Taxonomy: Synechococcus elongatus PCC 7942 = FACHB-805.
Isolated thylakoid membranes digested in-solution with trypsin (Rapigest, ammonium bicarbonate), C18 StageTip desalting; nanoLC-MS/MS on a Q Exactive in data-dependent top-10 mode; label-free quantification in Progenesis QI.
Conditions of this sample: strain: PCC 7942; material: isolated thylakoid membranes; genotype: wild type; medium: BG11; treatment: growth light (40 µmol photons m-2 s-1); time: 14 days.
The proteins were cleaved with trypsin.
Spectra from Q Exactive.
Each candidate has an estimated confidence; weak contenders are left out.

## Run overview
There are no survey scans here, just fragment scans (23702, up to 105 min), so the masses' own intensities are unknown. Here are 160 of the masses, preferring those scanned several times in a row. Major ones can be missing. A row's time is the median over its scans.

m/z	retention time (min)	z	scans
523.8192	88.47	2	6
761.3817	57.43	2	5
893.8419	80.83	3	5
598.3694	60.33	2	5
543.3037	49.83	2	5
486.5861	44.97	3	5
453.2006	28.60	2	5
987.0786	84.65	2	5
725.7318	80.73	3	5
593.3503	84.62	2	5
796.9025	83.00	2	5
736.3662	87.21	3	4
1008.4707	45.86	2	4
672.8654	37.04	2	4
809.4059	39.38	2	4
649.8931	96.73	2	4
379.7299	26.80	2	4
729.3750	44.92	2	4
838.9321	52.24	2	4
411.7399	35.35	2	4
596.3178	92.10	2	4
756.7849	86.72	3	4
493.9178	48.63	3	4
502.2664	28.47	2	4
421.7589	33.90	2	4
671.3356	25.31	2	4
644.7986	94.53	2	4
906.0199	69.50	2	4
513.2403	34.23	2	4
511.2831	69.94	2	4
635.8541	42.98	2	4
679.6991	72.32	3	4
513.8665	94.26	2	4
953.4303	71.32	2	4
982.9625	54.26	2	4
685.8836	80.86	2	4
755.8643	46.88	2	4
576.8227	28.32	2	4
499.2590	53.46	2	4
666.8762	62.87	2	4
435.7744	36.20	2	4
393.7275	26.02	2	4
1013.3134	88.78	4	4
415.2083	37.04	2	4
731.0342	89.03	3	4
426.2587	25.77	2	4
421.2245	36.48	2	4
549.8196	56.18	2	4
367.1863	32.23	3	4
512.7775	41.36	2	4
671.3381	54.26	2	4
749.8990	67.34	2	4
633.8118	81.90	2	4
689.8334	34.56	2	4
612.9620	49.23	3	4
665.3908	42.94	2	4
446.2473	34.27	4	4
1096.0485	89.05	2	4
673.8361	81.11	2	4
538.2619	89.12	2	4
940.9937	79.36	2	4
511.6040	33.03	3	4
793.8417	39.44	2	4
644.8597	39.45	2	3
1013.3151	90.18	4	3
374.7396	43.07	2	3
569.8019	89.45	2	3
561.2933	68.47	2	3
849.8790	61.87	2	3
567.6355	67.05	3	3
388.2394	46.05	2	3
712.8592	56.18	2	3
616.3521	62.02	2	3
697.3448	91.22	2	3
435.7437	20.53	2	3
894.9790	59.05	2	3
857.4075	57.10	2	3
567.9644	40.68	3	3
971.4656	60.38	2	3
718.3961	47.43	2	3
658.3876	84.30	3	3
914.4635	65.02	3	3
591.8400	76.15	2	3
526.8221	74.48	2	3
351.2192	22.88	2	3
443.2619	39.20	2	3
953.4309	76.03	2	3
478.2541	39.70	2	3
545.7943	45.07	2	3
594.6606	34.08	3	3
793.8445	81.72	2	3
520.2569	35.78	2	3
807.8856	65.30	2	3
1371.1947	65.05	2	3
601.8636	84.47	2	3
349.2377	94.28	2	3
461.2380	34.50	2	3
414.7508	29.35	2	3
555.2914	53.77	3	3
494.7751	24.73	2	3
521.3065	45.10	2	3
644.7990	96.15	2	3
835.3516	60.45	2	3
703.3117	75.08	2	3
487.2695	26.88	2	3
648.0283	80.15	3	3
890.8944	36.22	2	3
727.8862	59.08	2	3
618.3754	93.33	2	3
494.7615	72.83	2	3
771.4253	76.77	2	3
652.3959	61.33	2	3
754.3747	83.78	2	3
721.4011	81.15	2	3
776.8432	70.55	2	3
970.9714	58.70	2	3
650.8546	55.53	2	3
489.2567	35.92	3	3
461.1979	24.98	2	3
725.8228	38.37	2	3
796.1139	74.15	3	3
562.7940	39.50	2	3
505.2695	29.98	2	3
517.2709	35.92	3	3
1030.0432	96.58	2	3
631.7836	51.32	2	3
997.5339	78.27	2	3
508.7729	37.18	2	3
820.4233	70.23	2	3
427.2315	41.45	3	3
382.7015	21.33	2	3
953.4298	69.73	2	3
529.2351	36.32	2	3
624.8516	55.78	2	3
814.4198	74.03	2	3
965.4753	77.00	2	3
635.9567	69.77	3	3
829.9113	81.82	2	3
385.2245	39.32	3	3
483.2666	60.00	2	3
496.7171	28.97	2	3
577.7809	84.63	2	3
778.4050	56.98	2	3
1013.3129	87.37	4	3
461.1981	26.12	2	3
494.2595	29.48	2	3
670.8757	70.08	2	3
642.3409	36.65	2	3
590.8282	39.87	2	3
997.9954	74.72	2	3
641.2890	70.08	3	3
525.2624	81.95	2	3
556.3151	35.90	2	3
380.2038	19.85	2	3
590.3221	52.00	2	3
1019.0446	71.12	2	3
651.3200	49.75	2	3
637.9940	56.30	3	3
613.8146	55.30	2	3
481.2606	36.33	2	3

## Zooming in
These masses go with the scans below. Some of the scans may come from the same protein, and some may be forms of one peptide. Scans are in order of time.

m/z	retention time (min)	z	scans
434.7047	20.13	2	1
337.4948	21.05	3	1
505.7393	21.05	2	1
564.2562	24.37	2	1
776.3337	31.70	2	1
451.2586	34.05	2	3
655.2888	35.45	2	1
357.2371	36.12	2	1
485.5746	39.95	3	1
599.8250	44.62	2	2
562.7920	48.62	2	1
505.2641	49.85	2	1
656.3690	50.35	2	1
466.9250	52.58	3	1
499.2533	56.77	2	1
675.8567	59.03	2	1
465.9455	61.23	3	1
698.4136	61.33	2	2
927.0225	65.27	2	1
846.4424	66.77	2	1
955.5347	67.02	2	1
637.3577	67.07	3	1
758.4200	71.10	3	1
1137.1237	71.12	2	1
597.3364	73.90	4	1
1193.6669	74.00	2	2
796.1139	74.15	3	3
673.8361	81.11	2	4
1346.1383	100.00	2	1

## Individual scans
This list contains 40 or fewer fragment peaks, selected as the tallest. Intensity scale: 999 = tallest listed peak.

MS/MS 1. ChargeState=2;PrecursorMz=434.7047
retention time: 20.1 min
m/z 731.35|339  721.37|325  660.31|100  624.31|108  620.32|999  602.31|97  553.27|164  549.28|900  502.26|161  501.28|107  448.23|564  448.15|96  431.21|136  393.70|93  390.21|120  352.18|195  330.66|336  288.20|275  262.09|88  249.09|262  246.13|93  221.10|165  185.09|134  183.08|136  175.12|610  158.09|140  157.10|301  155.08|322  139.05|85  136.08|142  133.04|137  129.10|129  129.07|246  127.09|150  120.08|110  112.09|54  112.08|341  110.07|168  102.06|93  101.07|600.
Possible identities:
1) M[+15.9949]TATC[+57.0215]LR, 99%
Peak identities: y5 620.32, y4 549.28, y1 175.12, y3 448.23, y6 721.37, y2 288.20, b2 249.09, y6-H2O++ 352.18, a2 221.10, y1-NH3 158.09, immonium C(cam) 133.04, y3-NH3 431.21, b2-CH4SO 185.09, y5-H2O 602.31, internal-TC[+57.0215] 262.09, immonium R-NH3 112.09

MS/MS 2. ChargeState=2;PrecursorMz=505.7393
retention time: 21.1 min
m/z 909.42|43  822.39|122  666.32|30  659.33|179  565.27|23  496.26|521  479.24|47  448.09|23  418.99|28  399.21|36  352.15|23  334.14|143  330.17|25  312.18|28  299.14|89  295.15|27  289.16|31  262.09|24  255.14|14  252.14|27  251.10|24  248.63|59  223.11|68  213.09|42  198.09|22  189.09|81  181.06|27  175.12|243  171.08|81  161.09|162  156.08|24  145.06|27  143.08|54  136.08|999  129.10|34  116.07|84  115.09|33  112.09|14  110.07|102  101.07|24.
Possible identities:
1) TSYYPSHR, 99%
Peak identities: immonium Y 136.08, y4 496.26, y1 175.12, y5 659.33, a2 161.09, b3-H2O 334.14, y6 822.39, immonium H 110.07, b2-H2O 171.08, b2 189.09, internal-SY-CO 223.11, y4++ 248.63, y4-NH3 479.24, y7 909.42, y3 399.21, y2 312.18, y2-NH3 295.15, y5++ 330.17, internal-SY 251.10, b3 352.15, immonium R-NH3 112.09

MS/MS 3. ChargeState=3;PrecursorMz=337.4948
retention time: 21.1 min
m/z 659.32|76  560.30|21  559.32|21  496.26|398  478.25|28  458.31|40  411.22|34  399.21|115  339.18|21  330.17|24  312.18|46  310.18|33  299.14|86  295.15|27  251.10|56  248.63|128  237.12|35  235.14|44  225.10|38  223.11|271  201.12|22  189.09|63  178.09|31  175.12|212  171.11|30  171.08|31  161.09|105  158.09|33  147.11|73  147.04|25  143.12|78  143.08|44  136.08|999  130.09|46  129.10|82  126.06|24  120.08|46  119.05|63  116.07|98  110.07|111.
The same neutral mass as scan 2, in a different charge state and at about the same time. Shared peaks include scan 2's b2, y1, y2, y3, y4, y4++, y5 and y5++.
Possible identities:
1) TSYYPSHR, 99%
Peak identities: immonium Y 136.08, y4 496.26, internal-SY-CO 223.11, y1 175.12, y4++ 248.63, y3 399.21, immonium H 110.07, a2 161.09, y5 659.32, b2 189.09, internal-SY 251.10, y2 312.18, internal-SH 225.10, y1-NH3 158.09, b2-H2O 171.08, y4-H2O 478.25, y2-NH3 295.15, y5++ 330.17

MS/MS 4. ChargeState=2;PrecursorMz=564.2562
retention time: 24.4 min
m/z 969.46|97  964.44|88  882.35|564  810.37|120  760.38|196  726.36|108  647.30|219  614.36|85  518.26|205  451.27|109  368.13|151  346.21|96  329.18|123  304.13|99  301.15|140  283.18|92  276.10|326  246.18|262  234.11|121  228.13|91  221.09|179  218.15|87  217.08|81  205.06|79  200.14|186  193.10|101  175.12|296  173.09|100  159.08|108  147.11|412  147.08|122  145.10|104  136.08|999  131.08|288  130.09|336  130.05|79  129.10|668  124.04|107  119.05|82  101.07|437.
Possible identities:
1) YGM[+15.9949]LEGDQAK, 99%
Peak identities: immonium Y 136.08, y1-H2O 129.10, immonium Q 101.07, y1 147.11, y1-NH3 130.09, y6 647.30, y5 518.26, y7 760.38, y2-H2O 200.14, b2 221.09, b3 368.13, y3-NH3 329.18, a2 193.10, b3-CH4SO 304.13, y3 346.21, y9 964.44, y2 218.15

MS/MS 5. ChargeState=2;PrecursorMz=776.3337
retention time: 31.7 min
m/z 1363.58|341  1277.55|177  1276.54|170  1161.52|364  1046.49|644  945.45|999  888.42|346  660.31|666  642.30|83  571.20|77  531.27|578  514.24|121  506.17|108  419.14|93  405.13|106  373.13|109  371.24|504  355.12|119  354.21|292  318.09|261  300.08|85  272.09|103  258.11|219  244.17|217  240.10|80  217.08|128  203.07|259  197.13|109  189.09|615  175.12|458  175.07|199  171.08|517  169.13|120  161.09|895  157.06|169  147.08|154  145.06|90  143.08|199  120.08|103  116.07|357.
Possible identities:
1) TSSDDTGIDEC[+57.0215]PVR, 99%
Peak identities: y8 945.45, a2 161.09, y5 660.31, y9 1046.49, b2 189.09, y4 531.27, b2-H2O 171.08, y3 371.24, y1 175.12, y10 1161.52, y7 888.42, y12 1363.58, y3-NH3 354.21, internal-SDD 318.09, internal-SD 203.07, b3-H2O 258.11, internal-SS 175.07, y11 13C 1277.55, y11 1276.54, internal-SS-H2O 157.06, internal-SS-CO 147.08, internal-DT 217.08, y4-NH3 514.24, internal-PV-CO 169.13, internal-PV 197.13, b4-H2O 373.13, b5 506.17, internal-SSDD 405.13, internal-SDDT 419.14, internal-SDD-H2O 300.08, y5-H2O 642.30

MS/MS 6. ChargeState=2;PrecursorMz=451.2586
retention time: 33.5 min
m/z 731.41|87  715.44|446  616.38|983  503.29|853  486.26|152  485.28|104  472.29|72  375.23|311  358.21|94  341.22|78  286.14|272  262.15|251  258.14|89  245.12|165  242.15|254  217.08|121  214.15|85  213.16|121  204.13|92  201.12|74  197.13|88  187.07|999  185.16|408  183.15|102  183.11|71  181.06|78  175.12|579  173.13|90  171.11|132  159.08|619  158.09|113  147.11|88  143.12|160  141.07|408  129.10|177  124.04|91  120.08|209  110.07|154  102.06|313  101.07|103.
Possible identities:
1) GEVLQISR, 99%
Peak identities: b2 187.07, y5 616.38, y4 503.29, a2 159.08, y1 175.12, y6 715.44, internal-VL-CO 185.16, immonium E 102.06, y3 375.23, b3 286.14, internal-LQ 242.15, y2 262.15, y2-NH3 245.12, y4-NH3 486.26, internal-VL 213.16, y1-NH3 158.09, y4-H2O 485.28, immonium Q 101.07, y3-NH3 358.21, internal-IS-CO 173.13, a3 258.14, internal-LQ-CO 214.15, internal-VLQ 341.22, internal-IS 201.12, internal-IS-H2O 183.11

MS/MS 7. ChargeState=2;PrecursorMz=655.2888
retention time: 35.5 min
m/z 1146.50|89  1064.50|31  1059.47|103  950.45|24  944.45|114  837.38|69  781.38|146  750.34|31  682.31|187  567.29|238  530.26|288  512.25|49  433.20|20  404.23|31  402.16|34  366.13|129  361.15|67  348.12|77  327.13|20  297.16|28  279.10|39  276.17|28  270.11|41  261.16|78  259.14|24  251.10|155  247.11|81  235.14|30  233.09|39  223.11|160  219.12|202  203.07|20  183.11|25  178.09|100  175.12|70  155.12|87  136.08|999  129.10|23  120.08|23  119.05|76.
Possible identities:
1) YSDYVDYQTR, 99%
Peak identities: immonium Y 136.08, y4 567.29, y5 682.31, a2 223.11, b2 251.10, y6 781.38, b3 366.13, y7 944.45, y8 1059.47, y9 1146.50, b3-H2O 348.12, y1 175.12, b2-H2O 233.09, internal-DY 279.10, y3 404.23, y2 276.17, y2-NH3 259.14, internal-SD 203.07

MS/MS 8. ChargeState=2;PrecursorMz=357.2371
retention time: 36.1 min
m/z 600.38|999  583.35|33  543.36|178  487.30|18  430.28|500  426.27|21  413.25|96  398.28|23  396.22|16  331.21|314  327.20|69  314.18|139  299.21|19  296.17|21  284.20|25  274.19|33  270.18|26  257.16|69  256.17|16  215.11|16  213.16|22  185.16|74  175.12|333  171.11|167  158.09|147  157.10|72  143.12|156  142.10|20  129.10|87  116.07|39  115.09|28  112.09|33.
Possible identities:
1) IGIVGVR, 99%
Peak identities: y6 600.38, y4 430.28, y1 175.12, y3 331.21, y5 543.36, b2 171.11, a2 143.12, y1-NH3 158.09, y3-NH3 314.18, y4-NH3 413.25, internal-VG-CO 129.10, internal-IV-CO 185.16, internal-VG 157.10, internal-GIVG 327.20, y2-NH3 257.16, immonium R-NH3 112.09, y6-NH3 583.35, y2 274.19, internal-GIV 270.18, b3 284.20, internal-IV 213.16, internal-VGV 256.17

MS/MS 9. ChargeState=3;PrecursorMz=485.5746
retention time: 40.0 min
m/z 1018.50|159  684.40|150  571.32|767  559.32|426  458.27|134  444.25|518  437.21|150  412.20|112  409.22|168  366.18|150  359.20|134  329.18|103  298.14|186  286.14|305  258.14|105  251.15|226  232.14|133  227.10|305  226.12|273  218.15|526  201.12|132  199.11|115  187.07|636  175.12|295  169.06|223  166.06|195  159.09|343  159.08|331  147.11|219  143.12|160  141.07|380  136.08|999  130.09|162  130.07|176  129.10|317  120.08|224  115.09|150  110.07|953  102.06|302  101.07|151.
Possible identities:
1) ADIHPQWYPEAK, 90%
Peak identities: immonium Y 136.08, immonium H 110.07, b2 187.07, y2 218.15, y4 444.25, immonium W 159.09, a2 159.08, y1-H2O 129.10, internal-PE 227.10, immonium E 102.06, internal-PQ 226.12, internal-IH 251.15, b2-H2O 169.06, y1 147.11, internal-PEA 298.14, a4 409.22, y1-NH3 130.09, y8 1018.50, immonium Q 101.07, internal-DIH 366.18, b4 437.21, y2-NH3 201.12, internal-PE-CO 199.11, internal-PQW 412.20, y3-H2O 329.18

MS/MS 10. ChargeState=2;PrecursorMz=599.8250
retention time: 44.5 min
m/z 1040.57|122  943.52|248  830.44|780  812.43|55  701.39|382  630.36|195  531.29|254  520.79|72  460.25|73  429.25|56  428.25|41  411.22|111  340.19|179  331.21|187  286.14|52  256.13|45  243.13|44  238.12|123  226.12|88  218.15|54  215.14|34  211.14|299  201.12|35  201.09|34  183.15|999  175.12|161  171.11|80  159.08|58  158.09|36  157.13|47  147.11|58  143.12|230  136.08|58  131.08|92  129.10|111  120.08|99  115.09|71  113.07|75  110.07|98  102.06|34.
Possible identities:
1) GTPIEAVAEGVR, 99%
Peak identities: internal-PI-CO 183.15, y8 830.44, y7 701.39, internal-PI 211.14, y5 531.29, y9 943.52, internal-AV-CO 143.12, y6 630.36, y3 331.21, internal-PIE 340.19, y1 175.12, b3-H2O 238.12, y10 1040.57, internal-PIEA 411.22, a2 131.08, internal-AV 171.11, y4 460.25, y10++ 520.79, b2 159.08, y8-H2O 812.43, internal-EGV 286.14, b3 256.13, internal-IE 243.13, y1-NH3 158.09, immonium E 102.06, internal-IE-CO 215.14, internal-EA 201.09

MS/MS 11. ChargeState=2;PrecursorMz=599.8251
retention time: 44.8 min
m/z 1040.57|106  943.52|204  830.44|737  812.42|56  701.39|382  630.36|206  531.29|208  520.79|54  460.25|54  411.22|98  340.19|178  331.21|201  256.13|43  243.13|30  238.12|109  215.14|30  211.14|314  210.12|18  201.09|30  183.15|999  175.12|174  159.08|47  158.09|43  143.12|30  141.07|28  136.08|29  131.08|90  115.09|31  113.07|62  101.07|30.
Same precursor as scan 10 and at about the same time. The peaks in common include that scan's y4, y5, y6, y7, y8, y9, y10 and y10++.
Possible identities:
1) GTPIEAVAEGVR, 99%
Peak identities: internal-PI-CO 183.15, y8 830.44, y7 701.39, internal-PI 211.14, y5 531.29, y6 630.36, y9 943.52, y3 331.21, internal-PIE 340.19, y1 175.12, b3-H2O 238.12, y10 1040.57, internal-PIEA 411.22, a2 131.08, y8-H2O 812.42, y4 460.25, y10++ 520.79, b2 159.08, y1-NH3 158.09, b3 256.13, internal-IE 243.13, internal-EA 201.09, internal-IE-CO 215.14, b2-H2O 141.07

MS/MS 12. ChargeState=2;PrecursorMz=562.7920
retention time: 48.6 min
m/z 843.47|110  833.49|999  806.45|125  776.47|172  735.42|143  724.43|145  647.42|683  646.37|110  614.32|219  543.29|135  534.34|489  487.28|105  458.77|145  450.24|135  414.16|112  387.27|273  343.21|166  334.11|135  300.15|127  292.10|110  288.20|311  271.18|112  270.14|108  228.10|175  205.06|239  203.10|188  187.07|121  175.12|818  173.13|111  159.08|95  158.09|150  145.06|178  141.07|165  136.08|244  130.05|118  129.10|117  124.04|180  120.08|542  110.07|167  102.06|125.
Possible identities:
1) SGM[+15.9949]GELFVIR, 99%
Peak identities: y7 833.49, y1 175.12, y5 647.42, immonium F 120.08, y4 534.34, y2 288.20, y3 387.27, internal-GM[+15.9949] 205.06, b2 145.06, b3-CH4SO 228.10, y6 776.47, y1-NH3 158.09, internal-M[+15.9949]GE 334.11, internal-GEL 300.15, immonium E 102.06, internal-GE 187.07, b5-CH4SO 414.16, y2-NH3 271.18, b3 292.10, internal-GE-CO 159.08

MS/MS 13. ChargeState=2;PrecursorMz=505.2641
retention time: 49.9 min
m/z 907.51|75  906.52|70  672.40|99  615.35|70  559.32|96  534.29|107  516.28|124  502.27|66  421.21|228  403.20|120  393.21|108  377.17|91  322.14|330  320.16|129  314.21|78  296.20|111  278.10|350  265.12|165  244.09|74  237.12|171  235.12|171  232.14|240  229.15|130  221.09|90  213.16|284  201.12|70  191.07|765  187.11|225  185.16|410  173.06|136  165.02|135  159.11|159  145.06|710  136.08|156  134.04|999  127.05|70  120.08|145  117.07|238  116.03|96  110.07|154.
Possible identities:
1) LVTYGVVSGD, 99%
Peak identities: y1 134.04, y2 191.07, internal-SG 145.06, a2 185.16, y3 278.10, internal-TYG 322.14, b2 213.16, internal-SG-CO 117.07, internal-VTYG 421.21, internal-VS 187.11, internal-TY-CO 237.12, internal-TY 265.12, internal-VS-CO 159.11, immonium Y 136.08, y2-H2O 173.06, internal-YGV 320.16, b5-H2O 516.28, b3-H2O 296.20, b5 534.29, y1-H2O 116.03, y4 377.17, internal-YG 221.09, b3 314.21, internal-SG-H2O 127.05, internal-VT 201.12, b6-H2O 615.35

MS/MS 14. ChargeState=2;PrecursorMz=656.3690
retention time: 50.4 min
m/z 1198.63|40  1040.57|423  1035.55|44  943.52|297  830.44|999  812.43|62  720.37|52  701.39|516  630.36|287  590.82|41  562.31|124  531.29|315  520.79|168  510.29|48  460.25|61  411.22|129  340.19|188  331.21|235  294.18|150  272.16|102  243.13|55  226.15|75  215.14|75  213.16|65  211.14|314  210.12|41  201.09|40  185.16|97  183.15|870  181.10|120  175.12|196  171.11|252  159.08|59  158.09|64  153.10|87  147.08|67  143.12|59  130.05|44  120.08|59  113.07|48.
Against scan 11, the neutral mass is about 113.09 Da heavier. Recurring here: that scan's y4, y5, y6, y7, y8, y9, y10 and y10++. Shifted by that mass: scan 11's b2 to 272.16 (b3 here).
Possible identities:
1) LGTPIEAVAEGVR, 99%
Peak identities: y8 830.44, internal-PI-CO 183.15, y7 701.39, y10 1040.57, y5 531.29, internal-PI 211.14, y9 943.52, y6 630.36, b2 171.11, y3 331.21, y1 175.12, internal-PIE 340.19, y10++ 520.79, internal-PIEA 411.22, y11-H2O++ 562.31, b3 272.16, b2-H2O 153.10, internal-IE-CO 215.14, y1-NH3 158.09, y8-H2O 812.43, y4 460.25, a2 143.12, internal-GT 159.08, internal-IE 243.13, internal-PIEAV 510.29, y12-H2O++ 590.82, internal-EA 201.09

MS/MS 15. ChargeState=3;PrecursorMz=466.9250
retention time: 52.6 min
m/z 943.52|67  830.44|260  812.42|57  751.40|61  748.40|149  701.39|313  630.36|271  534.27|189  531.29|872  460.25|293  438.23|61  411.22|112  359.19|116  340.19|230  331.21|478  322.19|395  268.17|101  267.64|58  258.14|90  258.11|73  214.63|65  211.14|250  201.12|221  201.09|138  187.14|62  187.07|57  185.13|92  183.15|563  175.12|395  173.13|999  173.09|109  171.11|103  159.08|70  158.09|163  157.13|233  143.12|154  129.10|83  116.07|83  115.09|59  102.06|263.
Against scan 14, this peptide measures about 87.03 Da heavier. Recurring here: scan 14's y1, y3, y4, y5, y6, y7, y8 and y9. Shifted by that mass: that scan's b2 to 258.14 (b3 here), b3 to 359.19 (b4 here).
Possible identities:
1) SLGTPIEAVAEGVR, 99%
Peak identities: a2 173.13, y5 531.29, internal-PI-CO 183.15, y3 331.21, y1 175.12, y7 701.39, y4 460.25, y6 630.36, immonium E 102.06, y8 830.44, internal-PI 211.14, internal-PIE 340.19, b2 201.12, y1-NH3 158.09, internal-LG-CO 143.12, internal-EA 201.09, b4 359.19, internal-PIEA 411.22, internal-EA-CO 173.09, internal-LG 171.11, b3 258.14, internal-AEG 258.11, internal-GT 159.08, y9 943.52, b8-H2O 751.40, b5-H2O 438.23, internal-EG 187.07, y8-H2O 812.42

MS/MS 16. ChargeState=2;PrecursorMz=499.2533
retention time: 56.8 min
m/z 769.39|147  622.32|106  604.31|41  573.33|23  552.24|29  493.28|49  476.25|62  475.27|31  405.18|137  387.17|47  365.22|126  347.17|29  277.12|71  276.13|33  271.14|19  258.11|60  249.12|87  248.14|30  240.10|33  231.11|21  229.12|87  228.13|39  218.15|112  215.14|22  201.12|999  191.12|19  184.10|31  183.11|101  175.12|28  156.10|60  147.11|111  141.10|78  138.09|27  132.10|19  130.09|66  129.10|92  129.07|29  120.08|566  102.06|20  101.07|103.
Possible identities:
1) DLFEQFAK, 99%
Peak identities: a2 201.12, immonium F 120.08, y6 769.39, internal-FEQ 405.18, y3 365.22, y2 218.15, y1 147.11, y5 622.32, immonium Q 101.07, y1-H2O 129.10, b2 229.12, internal-FE-CO 249.12, internal-FE 277.12, y1-NH3 130.09, y4-NH3 476.25, internal-EQ 258.11, y4 493.28, internal-FEQ-H2O 387.17, y5-H2O 604.31, internal-EQ-H2O 240.10, internal-QF 276.13, y4-H2O 475.27, internal-QF-CO 248.14, internal-FEQF 552.24, internal-QFA 347.17, immonium E 102.06

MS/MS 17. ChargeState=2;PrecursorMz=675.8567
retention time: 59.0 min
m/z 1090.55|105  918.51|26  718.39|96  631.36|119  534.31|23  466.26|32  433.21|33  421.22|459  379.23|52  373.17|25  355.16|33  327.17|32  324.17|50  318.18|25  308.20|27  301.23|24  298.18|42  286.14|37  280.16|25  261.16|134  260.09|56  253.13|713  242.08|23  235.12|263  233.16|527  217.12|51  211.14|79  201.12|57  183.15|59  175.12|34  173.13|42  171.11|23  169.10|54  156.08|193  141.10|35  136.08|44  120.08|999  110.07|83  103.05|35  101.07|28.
Possible identities:
1) FLGDSLSPLPAPH, 99%
Peak identities: immonium F 120.08, y2 253.13, a2 233.16, y4 421.22, y2-H2O 235.12, y1 156.08, b2 261.16, y6 631.36, y11 1090.55, y7 718.39, immonium H 110.07, internal-PL 211.14, internal-PL-CO 183.15, internal-SL 201.12, internal-GDS 260.09, internal-PA 169.10, internal-PLPA 379.23, y3 324.17, internal-SL-CO 173.13, internal-LSP 298.18, internal-LGD 286.14, internal-PA-CO 141.10, b4 433.21, internal-PLP 308.20, y9 918.51, internal-LGDS 373.17, b3 318.18, internal-LSP-H2O 280.16, y5 534.31, internal-GDS-H2O 242.08, internal-LG 171.11

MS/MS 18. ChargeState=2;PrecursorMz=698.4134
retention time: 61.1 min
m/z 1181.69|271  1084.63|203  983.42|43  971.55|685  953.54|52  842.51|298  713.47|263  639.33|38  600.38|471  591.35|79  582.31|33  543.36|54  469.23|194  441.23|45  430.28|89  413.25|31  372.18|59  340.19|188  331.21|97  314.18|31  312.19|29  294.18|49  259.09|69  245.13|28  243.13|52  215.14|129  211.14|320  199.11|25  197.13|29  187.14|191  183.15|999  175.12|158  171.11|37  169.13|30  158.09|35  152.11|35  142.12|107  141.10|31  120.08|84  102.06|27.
Compared with scan 8, this peptide measures about 682.35 Da heavier. The peaks in common include that scan's y1, y3, y4, y5 and y6.
Possible identities:
1) ITPIEEIGIVGVR, 99%
Peak identities: internal-PI-CO 183.15, y9 971.55, y6 600.38, internal-PI 211.14, y8 842.51, y11 1181.69, y7 713.47, y10 1084.63, internal-PIEE 469.23, a2 187.14, internal-PIE 340.19, y1 175.12, b2 215.14, y3 331.21, y4 430.28, y11++ 591.35, internal-EE 259.09, internal-IEE 372.18, y5 543.36, y9-H2O 953.54, internal-IE 243.13, b3-H2O 294.18, internal-TPIE 441.23, internal-PIEEIG 639.33, internal-IG 171.11, y1-NH3 158.09, internal-PIEEI 582.31, y3-NH3 314.18, y4-NH3 413.25, b2-H2O 197.13, b3 312.19, immonium E 102.06, internal-TP 199.11

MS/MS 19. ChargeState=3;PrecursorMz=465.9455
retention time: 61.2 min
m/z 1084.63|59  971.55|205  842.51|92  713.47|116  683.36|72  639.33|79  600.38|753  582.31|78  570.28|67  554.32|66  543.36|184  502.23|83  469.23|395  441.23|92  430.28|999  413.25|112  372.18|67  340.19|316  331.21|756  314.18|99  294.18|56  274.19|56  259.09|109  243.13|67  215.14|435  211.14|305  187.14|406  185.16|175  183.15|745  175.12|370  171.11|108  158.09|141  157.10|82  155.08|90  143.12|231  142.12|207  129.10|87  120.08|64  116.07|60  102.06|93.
The same neutral mass as scan 18, at another charge and at about the same time. Recurring here: scan 18's y3, y4, y5, y6, y7, y8, y9 and y10.
Possible identities:
1) ITPIEEIGIVGVR, 99%
Peak identities: y4 430.28, y3 331.21, y6 600.38, internal-PI-CO 183.15, b2 215.14, a2 187.14, internal-PIEE 469.23, y1 175.12, internal-PIE 340.19, internal-PI 211.14, internal-IG-CO 143.12, y9 971.55, y5 543.36, y1-NH3 158.09, y7 713.47, y4-NH3 413.25, internal-EE 259.09, internal-IG 171.11, y3-NH3 314.18, immonium E 102.06, internal-TPIE 441.23, y8 842.51, internal-VG-CO 129.10, internal-VG 157.10, internal-PIEEIG 639.33, internal-PIEEI 582.31, b6 683.36, internal-IE 243.13, internal-IEE 372.18, b5 554.32, y10 1084.63, y2 274.19, b3-H2O 294.18

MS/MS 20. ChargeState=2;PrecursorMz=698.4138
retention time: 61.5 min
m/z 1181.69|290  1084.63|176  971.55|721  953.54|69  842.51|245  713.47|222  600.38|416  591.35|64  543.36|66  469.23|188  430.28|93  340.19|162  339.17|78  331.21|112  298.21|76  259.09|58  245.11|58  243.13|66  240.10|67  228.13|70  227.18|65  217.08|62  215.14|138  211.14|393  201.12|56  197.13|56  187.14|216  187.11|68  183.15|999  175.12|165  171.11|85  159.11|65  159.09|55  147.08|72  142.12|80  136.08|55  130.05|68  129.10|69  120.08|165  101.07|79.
The same precursor as scan 18 and at about the same time. The peaks in common include that scan's y5, y6, y7, y8, y9, y10, y11 and y11++.
Possible identities:
1) ITPIEEIGIVGVR, 99%
Peak identities: internal-PI-CO 183.15, y9 971.55, y6 600.38, internal-PI 211.14, y11 1181.69, y8 842.51, y7 713.47, a2 187.14, internal-PIEE 469.23, y10 1084.63, y1 175.12, internal-PIE 340.19, b2 215.14, y3 331.21, y4 430.28, internal-IG 171.11, y9-H2O 953.54, internal-IE 243.13, y5 543.36, y11++ 591.35, internal-EE 259.09, b2-H2O 197.13

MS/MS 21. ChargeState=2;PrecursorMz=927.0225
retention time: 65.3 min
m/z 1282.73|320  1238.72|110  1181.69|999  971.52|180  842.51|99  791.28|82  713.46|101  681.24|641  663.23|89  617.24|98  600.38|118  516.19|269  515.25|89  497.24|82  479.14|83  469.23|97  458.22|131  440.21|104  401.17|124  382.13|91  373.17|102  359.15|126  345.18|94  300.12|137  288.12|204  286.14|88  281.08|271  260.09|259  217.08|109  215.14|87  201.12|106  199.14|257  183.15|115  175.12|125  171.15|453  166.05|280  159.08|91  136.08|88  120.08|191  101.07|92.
Against scan 19, the neutral mass is about 457.22 Da heavier. Recurring here: that scan's y1, y6, y7 and y8.
Possible identities:
1) VVSGDITPIEEIGIVGVR, 90%
Peak identities: y11 1181.69, a2 171.15, y12 1282.73, internal-SGD 260.09, b2 199.14, b5 458.22, internal-VSGD 359.15, y1 175.12, y6 600.38, b5-H2O 440.21, internal-SGDI 373.17, y7 713.46, y8 842.51, internal-PIEE 469.23, internal-GDI 286.14

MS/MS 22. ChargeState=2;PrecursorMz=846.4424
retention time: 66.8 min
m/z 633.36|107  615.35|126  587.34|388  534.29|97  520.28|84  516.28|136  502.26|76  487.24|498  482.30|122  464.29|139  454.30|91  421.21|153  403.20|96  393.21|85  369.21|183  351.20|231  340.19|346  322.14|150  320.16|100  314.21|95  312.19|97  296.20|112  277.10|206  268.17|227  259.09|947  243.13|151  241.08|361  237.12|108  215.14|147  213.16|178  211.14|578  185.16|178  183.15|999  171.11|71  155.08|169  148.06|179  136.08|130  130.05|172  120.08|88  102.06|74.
Compared with scan 13, this peptide measures about 682.36 Da heavier. Recurring here: that scan's b2, b3 and b5.
Possible identities:
1) LVTYGVVSGDITPIEE, 90%
Peak identities: y2-H2O 259.09, y4 487.24, internal-PIE 340.19, y2 277.10, y1 148.06, a2 185.16, b2 213.16, y1-H2O 130.05, internal-VTYG 421.21, internal-TYG 322.14, b5-H2O 516.28, immonium Y 136.08, b6-H2O 615.35, b3-H2O 296.20, b6 633.36, internal-YGV 320.16, internal-ITP 312.19, b5 534.29, b3 314.21, immonium E 102.06

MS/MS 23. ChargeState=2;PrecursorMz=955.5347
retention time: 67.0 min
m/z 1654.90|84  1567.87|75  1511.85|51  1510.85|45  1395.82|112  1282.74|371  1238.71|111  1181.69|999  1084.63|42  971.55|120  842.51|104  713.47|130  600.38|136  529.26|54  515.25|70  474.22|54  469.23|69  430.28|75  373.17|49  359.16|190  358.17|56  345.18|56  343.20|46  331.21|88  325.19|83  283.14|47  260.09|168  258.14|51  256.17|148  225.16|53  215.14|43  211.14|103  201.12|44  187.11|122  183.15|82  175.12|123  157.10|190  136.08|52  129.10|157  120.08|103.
Compared with scan 21, the neutral mass is about 57.02 Da heavier. The peaks in common include that scan's y1, y6, y7, y8, y11 and y12. Shifted by that mass: that scan's b2 to 256.17 (b3 here), b5 to 515.25 (b6 here).
Possible identities:
1) GVVSGDITPIEEIGIVGVR, 99%
Peak identities: y11 1181.69, y12 1282.74, b2 157.10, internal-VSGD 359.16, internal-SGD 260.09, a2 129.10, b3 256.17, y6 600.38, y7 713.47, y1 175.12, internal-VS 187.11, y9 971.55, y13 1395.82, y8 842.51, internal-PI 211.14, y3 331.21, y16 1654.90, b4-H2O 325.19, internal-PI-CO 183.15, y15 1567.87, y4 430.28, b6 515.25, internal-PIEE 469.23, y14 13C 1511.85, internal-SGDI 373.17, b4 343.20, y14 1510.85, internal-IT 215.14, y10 1084.63

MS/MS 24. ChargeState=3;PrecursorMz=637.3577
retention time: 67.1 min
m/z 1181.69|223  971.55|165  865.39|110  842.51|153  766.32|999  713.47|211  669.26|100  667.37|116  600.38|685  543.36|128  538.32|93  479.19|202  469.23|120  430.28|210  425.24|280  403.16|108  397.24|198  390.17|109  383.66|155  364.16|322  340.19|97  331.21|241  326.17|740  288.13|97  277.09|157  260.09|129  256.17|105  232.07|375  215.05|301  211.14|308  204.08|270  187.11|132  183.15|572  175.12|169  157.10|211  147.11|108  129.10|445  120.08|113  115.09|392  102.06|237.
Same neutral mass as scan 23, at another charge and at about the same time. Shared peaks include that scan's y1, y3, y4, y6, y7, y8, y9 and y11.
Possible identities:
1) GVVSGDITPIEEIGIVGVR, 99%
Peak identities: y6 600.38, a2 129.10, y3 331.21, immonium E 102.06, y11 1181.69, y7 713.47, b2 157.10, y4 430.28, y1 175.12, y9 971.55, y8 842.51, internal-SGD 260.09, y5 543.36, internal-PIEE 469.23, b3 256.17, internal-PIE 340.19

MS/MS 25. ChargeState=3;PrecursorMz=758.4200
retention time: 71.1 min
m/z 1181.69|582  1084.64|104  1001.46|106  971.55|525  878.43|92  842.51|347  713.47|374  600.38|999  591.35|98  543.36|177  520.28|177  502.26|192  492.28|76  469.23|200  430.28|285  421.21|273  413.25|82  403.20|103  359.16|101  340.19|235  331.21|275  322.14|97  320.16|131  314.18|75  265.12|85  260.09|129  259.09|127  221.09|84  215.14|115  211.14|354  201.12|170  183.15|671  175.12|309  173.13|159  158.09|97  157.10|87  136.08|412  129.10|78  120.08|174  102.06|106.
Against scan 23, this peptide measures about 363.18 Da heavier. Shared peaks include that scan's y3, y4, y6, y7, y8, y9, y10 and y11. Shifted by that mass: scan 23's b2 to 520.28 (b5 here), b6 to 878.43 (b9 here).
Possible identities:
1) VTYGVVSGDITPIEEIGIVGVR, 99%
Peak identities: y6 600.38, internal-PI-CO 183.15, y11 1181.69, y9 971.55, immonium Y 136.08, y7 713.47, internal-PI 211.14, y8 842.51, y1 175.12, y4 430.28, y3 331.21, b4 421.21, internal-PIE 340.19, internal-PIEE 469.23, b5-H2O 502.26, b5 520.28, y5 543.36, b2 201.12, a2 173.13, internal-YGV 320.16, internal-SGD 260.09, internal-EE 259.09, internal-IT 215.14, immonium E 102.06, y10 1084.64, b4-H2O 403.20, internal-VSGD 359.16, y11++ 591.35, internal-TYG 322.14, y1-NH3 158.09, b9 878.43, internal-GV 157.10, internal-TY 265.12, internal-YG 221.09, y4-NH3 413.25, internal-GV-CO 129.10, a5 492.28, y3-NH3 314.18

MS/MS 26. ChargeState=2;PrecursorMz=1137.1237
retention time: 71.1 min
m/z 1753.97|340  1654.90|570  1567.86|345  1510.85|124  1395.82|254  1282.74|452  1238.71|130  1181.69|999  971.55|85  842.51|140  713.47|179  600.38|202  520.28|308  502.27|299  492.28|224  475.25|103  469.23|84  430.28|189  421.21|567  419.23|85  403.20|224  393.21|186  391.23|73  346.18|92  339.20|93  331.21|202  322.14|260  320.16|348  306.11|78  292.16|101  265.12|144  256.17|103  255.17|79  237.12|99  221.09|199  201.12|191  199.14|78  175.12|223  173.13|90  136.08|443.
The same neutral mass as scan 25, at another charge and at about the same time. The peaks in common include scan 25's y1, y3, y4, y6, y7, y8, y9 and y11.
Possible identities:
1) VTYGVVSGDITPIEEIGIVGVR, 99%
Peak identities: y11 1181.69, y16 1654.90, b4 421.21, y12 1282.74, immonium Y 136.08, internal-YGV 320.16, y15 1567.86, y17 1753.97, b5 520.28, b5-H2O 502.27, internal-TYG 322.14, y13 1395.82, b4-H2O 403.20, a5 492.28, y1 175.12, y6 600.38, y3 331.21, internal-YG 221.09, b2 201.12, y4 430.28, a4 393.21, y7 713.47, internal-TY 265.12, y8 842.51, y14 1510.85, internal-GVV 256.17, internal-TY-CO 237.12, b3-H2O 346.18, a2 173.13, internal-YGVV 419.23, y9 971.55, internal-PIEE 469.23, internal-VV 199.14

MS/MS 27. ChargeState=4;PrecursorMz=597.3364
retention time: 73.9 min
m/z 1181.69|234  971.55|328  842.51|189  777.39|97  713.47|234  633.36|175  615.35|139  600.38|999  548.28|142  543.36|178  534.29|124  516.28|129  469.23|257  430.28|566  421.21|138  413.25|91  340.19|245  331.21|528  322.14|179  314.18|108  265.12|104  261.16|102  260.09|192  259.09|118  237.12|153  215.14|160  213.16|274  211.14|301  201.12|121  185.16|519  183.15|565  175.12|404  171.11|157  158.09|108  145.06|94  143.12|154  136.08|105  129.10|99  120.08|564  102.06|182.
Compared with scan 25, this peptide measures about 113.08 Da heavier. The peaks in common include that scan's y3, y4, y5, y6, y7, y8, y9 and y11. Moved by the same mass: scan 25's b4 to 534.29 (b5 here), b5 to 633.36 (b6 here).
Possible identities:
1) LVTYGVVSGDITPIEEIGIVGVR, 99%
Peak identities: y6 600.38, y4 430.28, internal-PI-CO 183.15, y3 331.21, a2 185.16, y1 175.12, y9 971.55, internal-PI 211.14, b2 213.16, internal-PIEE 469.23, internal-PIE 340.19, y11 1181.69, y7 713.47, internal-SGD 260.09, y8 842.51, immonium E 102.06, internal-TYG 322.14, y5 543.36, b6 633.36, internal-IT 215.14, internal-IG 171.11, internal-IG-CO 143.12, internal-TY-CO 237.12, b6-H2O 615.35, internal-VTYG 421.21, b5-H2O 516.28, b5 534.29, internal-VT 201.12, internal-EE 259.09, y1-NH3 158.09, y3-NH3 314.18, immonium Y 136.08, internal-TY 265.12, internal-SG 145.06, y4-NH3 413.25

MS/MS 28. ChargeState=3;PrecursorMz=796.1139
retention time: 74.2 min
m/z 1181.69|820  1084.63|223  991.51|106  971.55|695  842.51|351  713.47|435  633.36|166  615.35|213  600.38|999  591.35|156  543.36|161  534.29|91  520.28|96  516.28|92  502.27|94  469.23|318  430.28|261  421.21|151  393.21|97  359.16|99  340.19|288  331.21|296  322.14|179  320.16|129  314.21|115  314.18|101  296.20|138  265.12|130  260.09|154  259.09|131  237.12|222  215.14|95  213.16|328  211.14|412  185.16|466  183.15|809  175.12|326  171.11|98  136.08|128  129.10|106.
Same neutral mass as scan 27, at another charge and at about the same time. The peaks in common include that scan's y3, y4, y5, y6, y7, y8, y9 and y11.
Possible identities:
1) LVTYGVVSGDITPIEEIGIVGVR, 99%
Peak identities: y6 600.38, y11 1181.69, internal-PI-CO 183.15, y9 971.55, a2 185.16, y7 713.47, internal-PI 211.14, y8 842.51, b2 213.16, y1 175.12, internal-PIEE 469.23, y3 331.21, internal-PIE 340.19, y4 430.28, y10 1084.63, internal-TY-CO 237.12, b6-H2O 615.35, internal-TYG 322.14, b6 633.36, y5 543.36, y11++ 591.35, internal-SGD 260.09, internal-VTYG 421.21, b3-H2O 296.20, internal-EE 259.09, internal-TY 265.12, internal-YGV 320.16, immonium Y 136.08, b3 314.21, b10 991.51, y3-NH3 314.18, internal-VSGD 359.16, internal-IG 171.11, internal-IT 215.14, b5-H2O 516.28, b5 534.29

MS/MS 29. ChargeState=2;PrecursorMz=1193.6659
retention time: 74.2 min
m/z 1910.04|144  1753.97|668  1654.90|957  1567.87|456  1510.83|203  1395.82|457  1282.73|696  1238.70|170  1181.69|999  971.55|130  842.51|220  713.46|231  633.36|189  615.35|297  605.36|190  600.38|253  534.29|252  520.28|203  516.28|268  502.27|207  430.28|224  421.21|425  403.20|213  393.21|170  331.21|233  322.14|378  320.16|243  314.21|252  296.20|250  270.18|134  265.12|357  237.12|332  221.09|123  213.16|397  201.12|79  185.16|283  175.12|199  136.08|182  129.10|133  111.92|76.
The same neutral mass as scan 27, in a different charge state and at about the same time. The peaks in common include scan 27's y1, y3, y4, y6, y7, y8, y9 and y11.
Possible identities:
1) LVTYGVVSGDITPIEEIGIVGVR, 99%
Peak identities: y11 1181.69, y16 1654.90, y12 1282.73, y17 1753.97, y13 1395.82, y15 1567.87, internal-VTYG 421.21, b2 213.16, internal-TYG 322.14, internal-TY 265.12, internal-TY-CO 237.12, b6-H2O 615.35, a2 185.16, b5-H2O 516.28, y6 600.38, b5 534.29, b3 314.21, b3-H2O 296.20, internal-YGV 320.16, y3 331.21, y7 713.46, y4 430.28, y8 842.51, y1 175.12, a6 605.36, b6 633.36, immonium Y 136.08, internal-GIV 270.18, y9 971.55, internal-YG 221.09, internal-VT 201.12

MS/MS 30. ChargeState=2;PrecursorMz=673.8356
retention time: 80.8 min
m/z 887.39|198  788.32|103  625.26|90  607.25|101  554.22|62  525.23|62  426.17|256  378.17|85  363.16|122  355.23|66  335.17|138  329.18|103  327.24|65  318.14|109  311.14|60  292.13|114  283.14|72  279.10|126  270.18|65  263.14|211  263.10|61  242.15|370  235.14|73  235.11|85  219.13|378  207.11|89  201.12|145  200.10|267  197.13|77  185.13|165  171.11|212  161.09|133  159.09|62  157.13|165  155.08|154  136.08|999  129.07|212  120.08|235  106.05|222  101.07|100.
Possible identities:
1) AGAYFDYVIGALS, 99%
Peak identities: immonium Y 136.08, y2 219.13, internal-IGA 242.15, b3 200.10, internal-YFD 426.17, immonium F 120.08, y1 106.05, internal-IG 171.11, b2 129.07, internal-YV 263.14, b8 887.39, internal-AL-CO 157.13, internal-AL 185.13, y2-H2O 201.12, a4 335.17, internal-DY 279.10, b4 363.16, internal-GAY 292.13, y4-H2O 329.18, b7 788.32, b6-H2O 607.25, a2 101.07, b6 625.26, internal-AY-CO 207.11, internal-AY 235.11, internal-DYV 378.17, internal-YV-CO 235.14, internal-YF-CO 283.14, internal-IGAL 355.23, internal-VIG 270.18, internal-FDYV 525.23, internal-FD 263.10, internal-YF 311.14

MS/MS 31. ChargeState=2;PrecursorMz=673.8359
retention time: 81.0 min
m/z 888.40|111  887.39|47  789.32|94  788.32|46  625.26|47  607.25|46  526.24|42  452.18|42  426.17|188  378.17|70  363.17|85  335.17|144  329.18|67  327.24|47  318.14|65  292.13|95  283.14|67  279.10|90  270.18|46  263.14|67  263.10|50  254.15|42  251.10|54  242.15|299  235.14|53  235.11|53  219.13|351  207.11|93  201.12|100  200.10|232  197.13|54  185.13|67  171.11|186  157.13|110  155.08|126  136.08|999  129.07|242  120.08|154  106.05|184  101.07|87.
Same precursor as scan 30 and at about the same time. Shared peaks include scan 30's b2, b3, b4, b6, b7, b8, y1 and y2.
Possible identities:
1) AGAYFDYVIGALS, 99%
Peak identities: immonium Y 136.08, y2 219.13, internal-IGA 242.15, b2 129.07, b3 200.10, internal-YFD 426.17, internal-IG 171.11, y1 106.05, immonium F 120.08, a4 335.17, internal-AL-CO 157.13, y2-H2O 201.12, internal-GAY 292.13, internal-AY-CO 207.11, internal-DY 279.10, a2 101.07, b4 363.17, internal-DYV 378.17, internal-AL 185.13, internal-YV 263.14, y4-H2O 329.18, internal-DY-CO 251.10, internal-YV-CO 235.14, internal-AY 235.11, internal-FD 263.10, b6 625.26, b8 887.39, b6-H2O 607.25, internal-VIG 270.18, b7 788.32

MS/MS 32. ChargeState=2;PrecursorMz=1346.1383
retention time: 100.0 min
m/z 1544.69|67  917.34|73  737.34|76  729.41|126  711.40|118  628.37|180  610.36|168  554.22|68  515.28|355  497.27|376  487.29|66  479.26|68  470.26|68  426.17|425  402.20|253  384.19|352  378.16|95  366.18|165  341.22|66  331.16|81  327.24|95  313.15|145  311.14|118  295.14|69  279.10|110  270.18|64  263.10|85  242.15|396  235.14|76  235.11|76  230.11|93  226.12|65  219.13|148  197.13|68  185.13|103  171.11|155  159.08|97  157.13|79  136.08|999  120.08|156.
Possible identities:
1) SAATALLTGEDADEAGAYFDYVIGALS, 90%
Peak identities: immonium Y 136.08, internal-YFD 426.17, internal-IGA 242.15, b6-H2O 497.27, b6 515.28, b5-H2O 384.19, b5 402.20, b7 628.37, b7-H2O 610.36, immonium F 120.08, internal-IG 171.11, y2 219.13, b4-H2O 313.15, b8 729.41, internal-YF 311.14, b8-H2O 711.40, internal-DY 279.10, internal-AL 185.13, b2 159.08, internal-DYV 378.16, b3 230.11, internal-FD 263.10, b4 331.16, internal-AL-CO 157.13, internal-AY 235.11, a6 487.29, internal-VIGA 341.22, internal-VIG 270.18

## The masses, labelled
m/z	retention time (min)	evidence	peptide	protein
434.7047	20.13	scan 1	M[+15.9949]TATC[+57.0215]LR	apcA
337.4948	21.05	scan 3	TSYYPSHR	ccaA
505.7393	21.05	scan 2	TSYYPSHR	ccaA
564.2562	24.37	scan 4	YGM[+15.9949]LEGDQAK	rpmE
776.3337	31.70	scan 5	TSSDDTGIDEC[+57.0215]PVR	ccaA
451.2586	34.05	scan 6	GEVLQISR	ccaA
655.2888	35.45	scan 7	YSDYVDYQTR	Isoprenylcysteine carboxyl methyltransferase (Q31NV5)
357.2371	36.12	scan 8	IGIVGVR	apcA
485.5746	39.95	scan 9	ADIHPQWYPEAK	rpmE
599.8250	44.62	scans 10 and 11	GTPIEAVAEGVR	apcA
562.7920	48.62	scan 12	SGM[+15.9949]GELFVIR	ccaA
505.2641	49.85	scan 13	LVTYGVVSGD	apcA
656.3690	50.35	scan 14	LGTPIEAVAEGVR	apcA
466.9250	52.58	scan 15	SLGTPIEAVAEGVR	apcA
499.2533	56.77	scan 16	DLFEQFAK	ccaA
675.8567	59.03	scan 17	FLGDSLSPLPAPH	Isoprenylcysteine carboxyl methyltransferase (Q31NV5)
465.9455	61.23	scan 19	ITPIEEIGIVGVR	apcA
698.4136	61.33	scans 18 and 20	ITPIEEIGIVGVR	apcA
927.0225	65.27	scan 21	VVSGDITPIEEIGIVGVR	apcA
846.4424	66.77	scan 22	LVTYGVVSGDITPIEE	apcA
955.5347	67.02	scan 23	GVVSGDITPIEEIGIVGVR	apcA
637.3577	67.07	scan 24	GVVSGDITPIEEIGIVGVR	apcA
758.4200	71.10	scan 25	VTYGVVSGDITPIEEIGIVGVR	apcA
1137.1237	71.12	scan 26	VTYGVVSGDITPIEEIGIVGVR	apcA
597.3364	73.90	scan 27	LVTYGVVSGDITPIEEIGIVGVR	apcA
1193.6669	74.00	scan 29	LVTYGVVSGDITPIEEIGIVGVR	apcA
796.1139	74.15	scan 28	LVTYGVVSGDITPIEEIGIVGVR	apcA
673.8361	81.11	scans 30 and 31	AGAYFDYVIGALS	apcA
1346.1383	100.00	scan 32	SAATALLTGEDADEAGAYFDYVIGALS	apcA

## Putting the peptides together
- Scans 1, 8, 10, 11, 13, 14, 15, 18, 19, 20, 21, 22, 23, 24, 25, 26, 27, 28, 29, 30, 31 and 32: 14 peptides of Allophycocyanin alpha chain (apcA, P06112). These scans cover residues 77-83, 91-113, 118-131 and 135-161 of its 161 residues.
- Scans 2, 3, 5, 6, 12 and 16: 5 peptides of Carbonic anhydrase (ccaA, P27134). These scans cover residues 13-28, 52-61 and 189-210 of its 272 residues.
- Scans 4 and 9: 2 peptides of Large ribosomal subunit protein bL31 (rpmE, Q31L35). These scans cover residues 4-15 and 65-74 of its 77 residues.
- Scans 7 and 17: 2 peptides of Isoprenylcysteine carboxyl methyltransferase (Synpcc7942_1234, Q31NV5). These scans cover residues 73-85 and 149-158 of its 167 residues.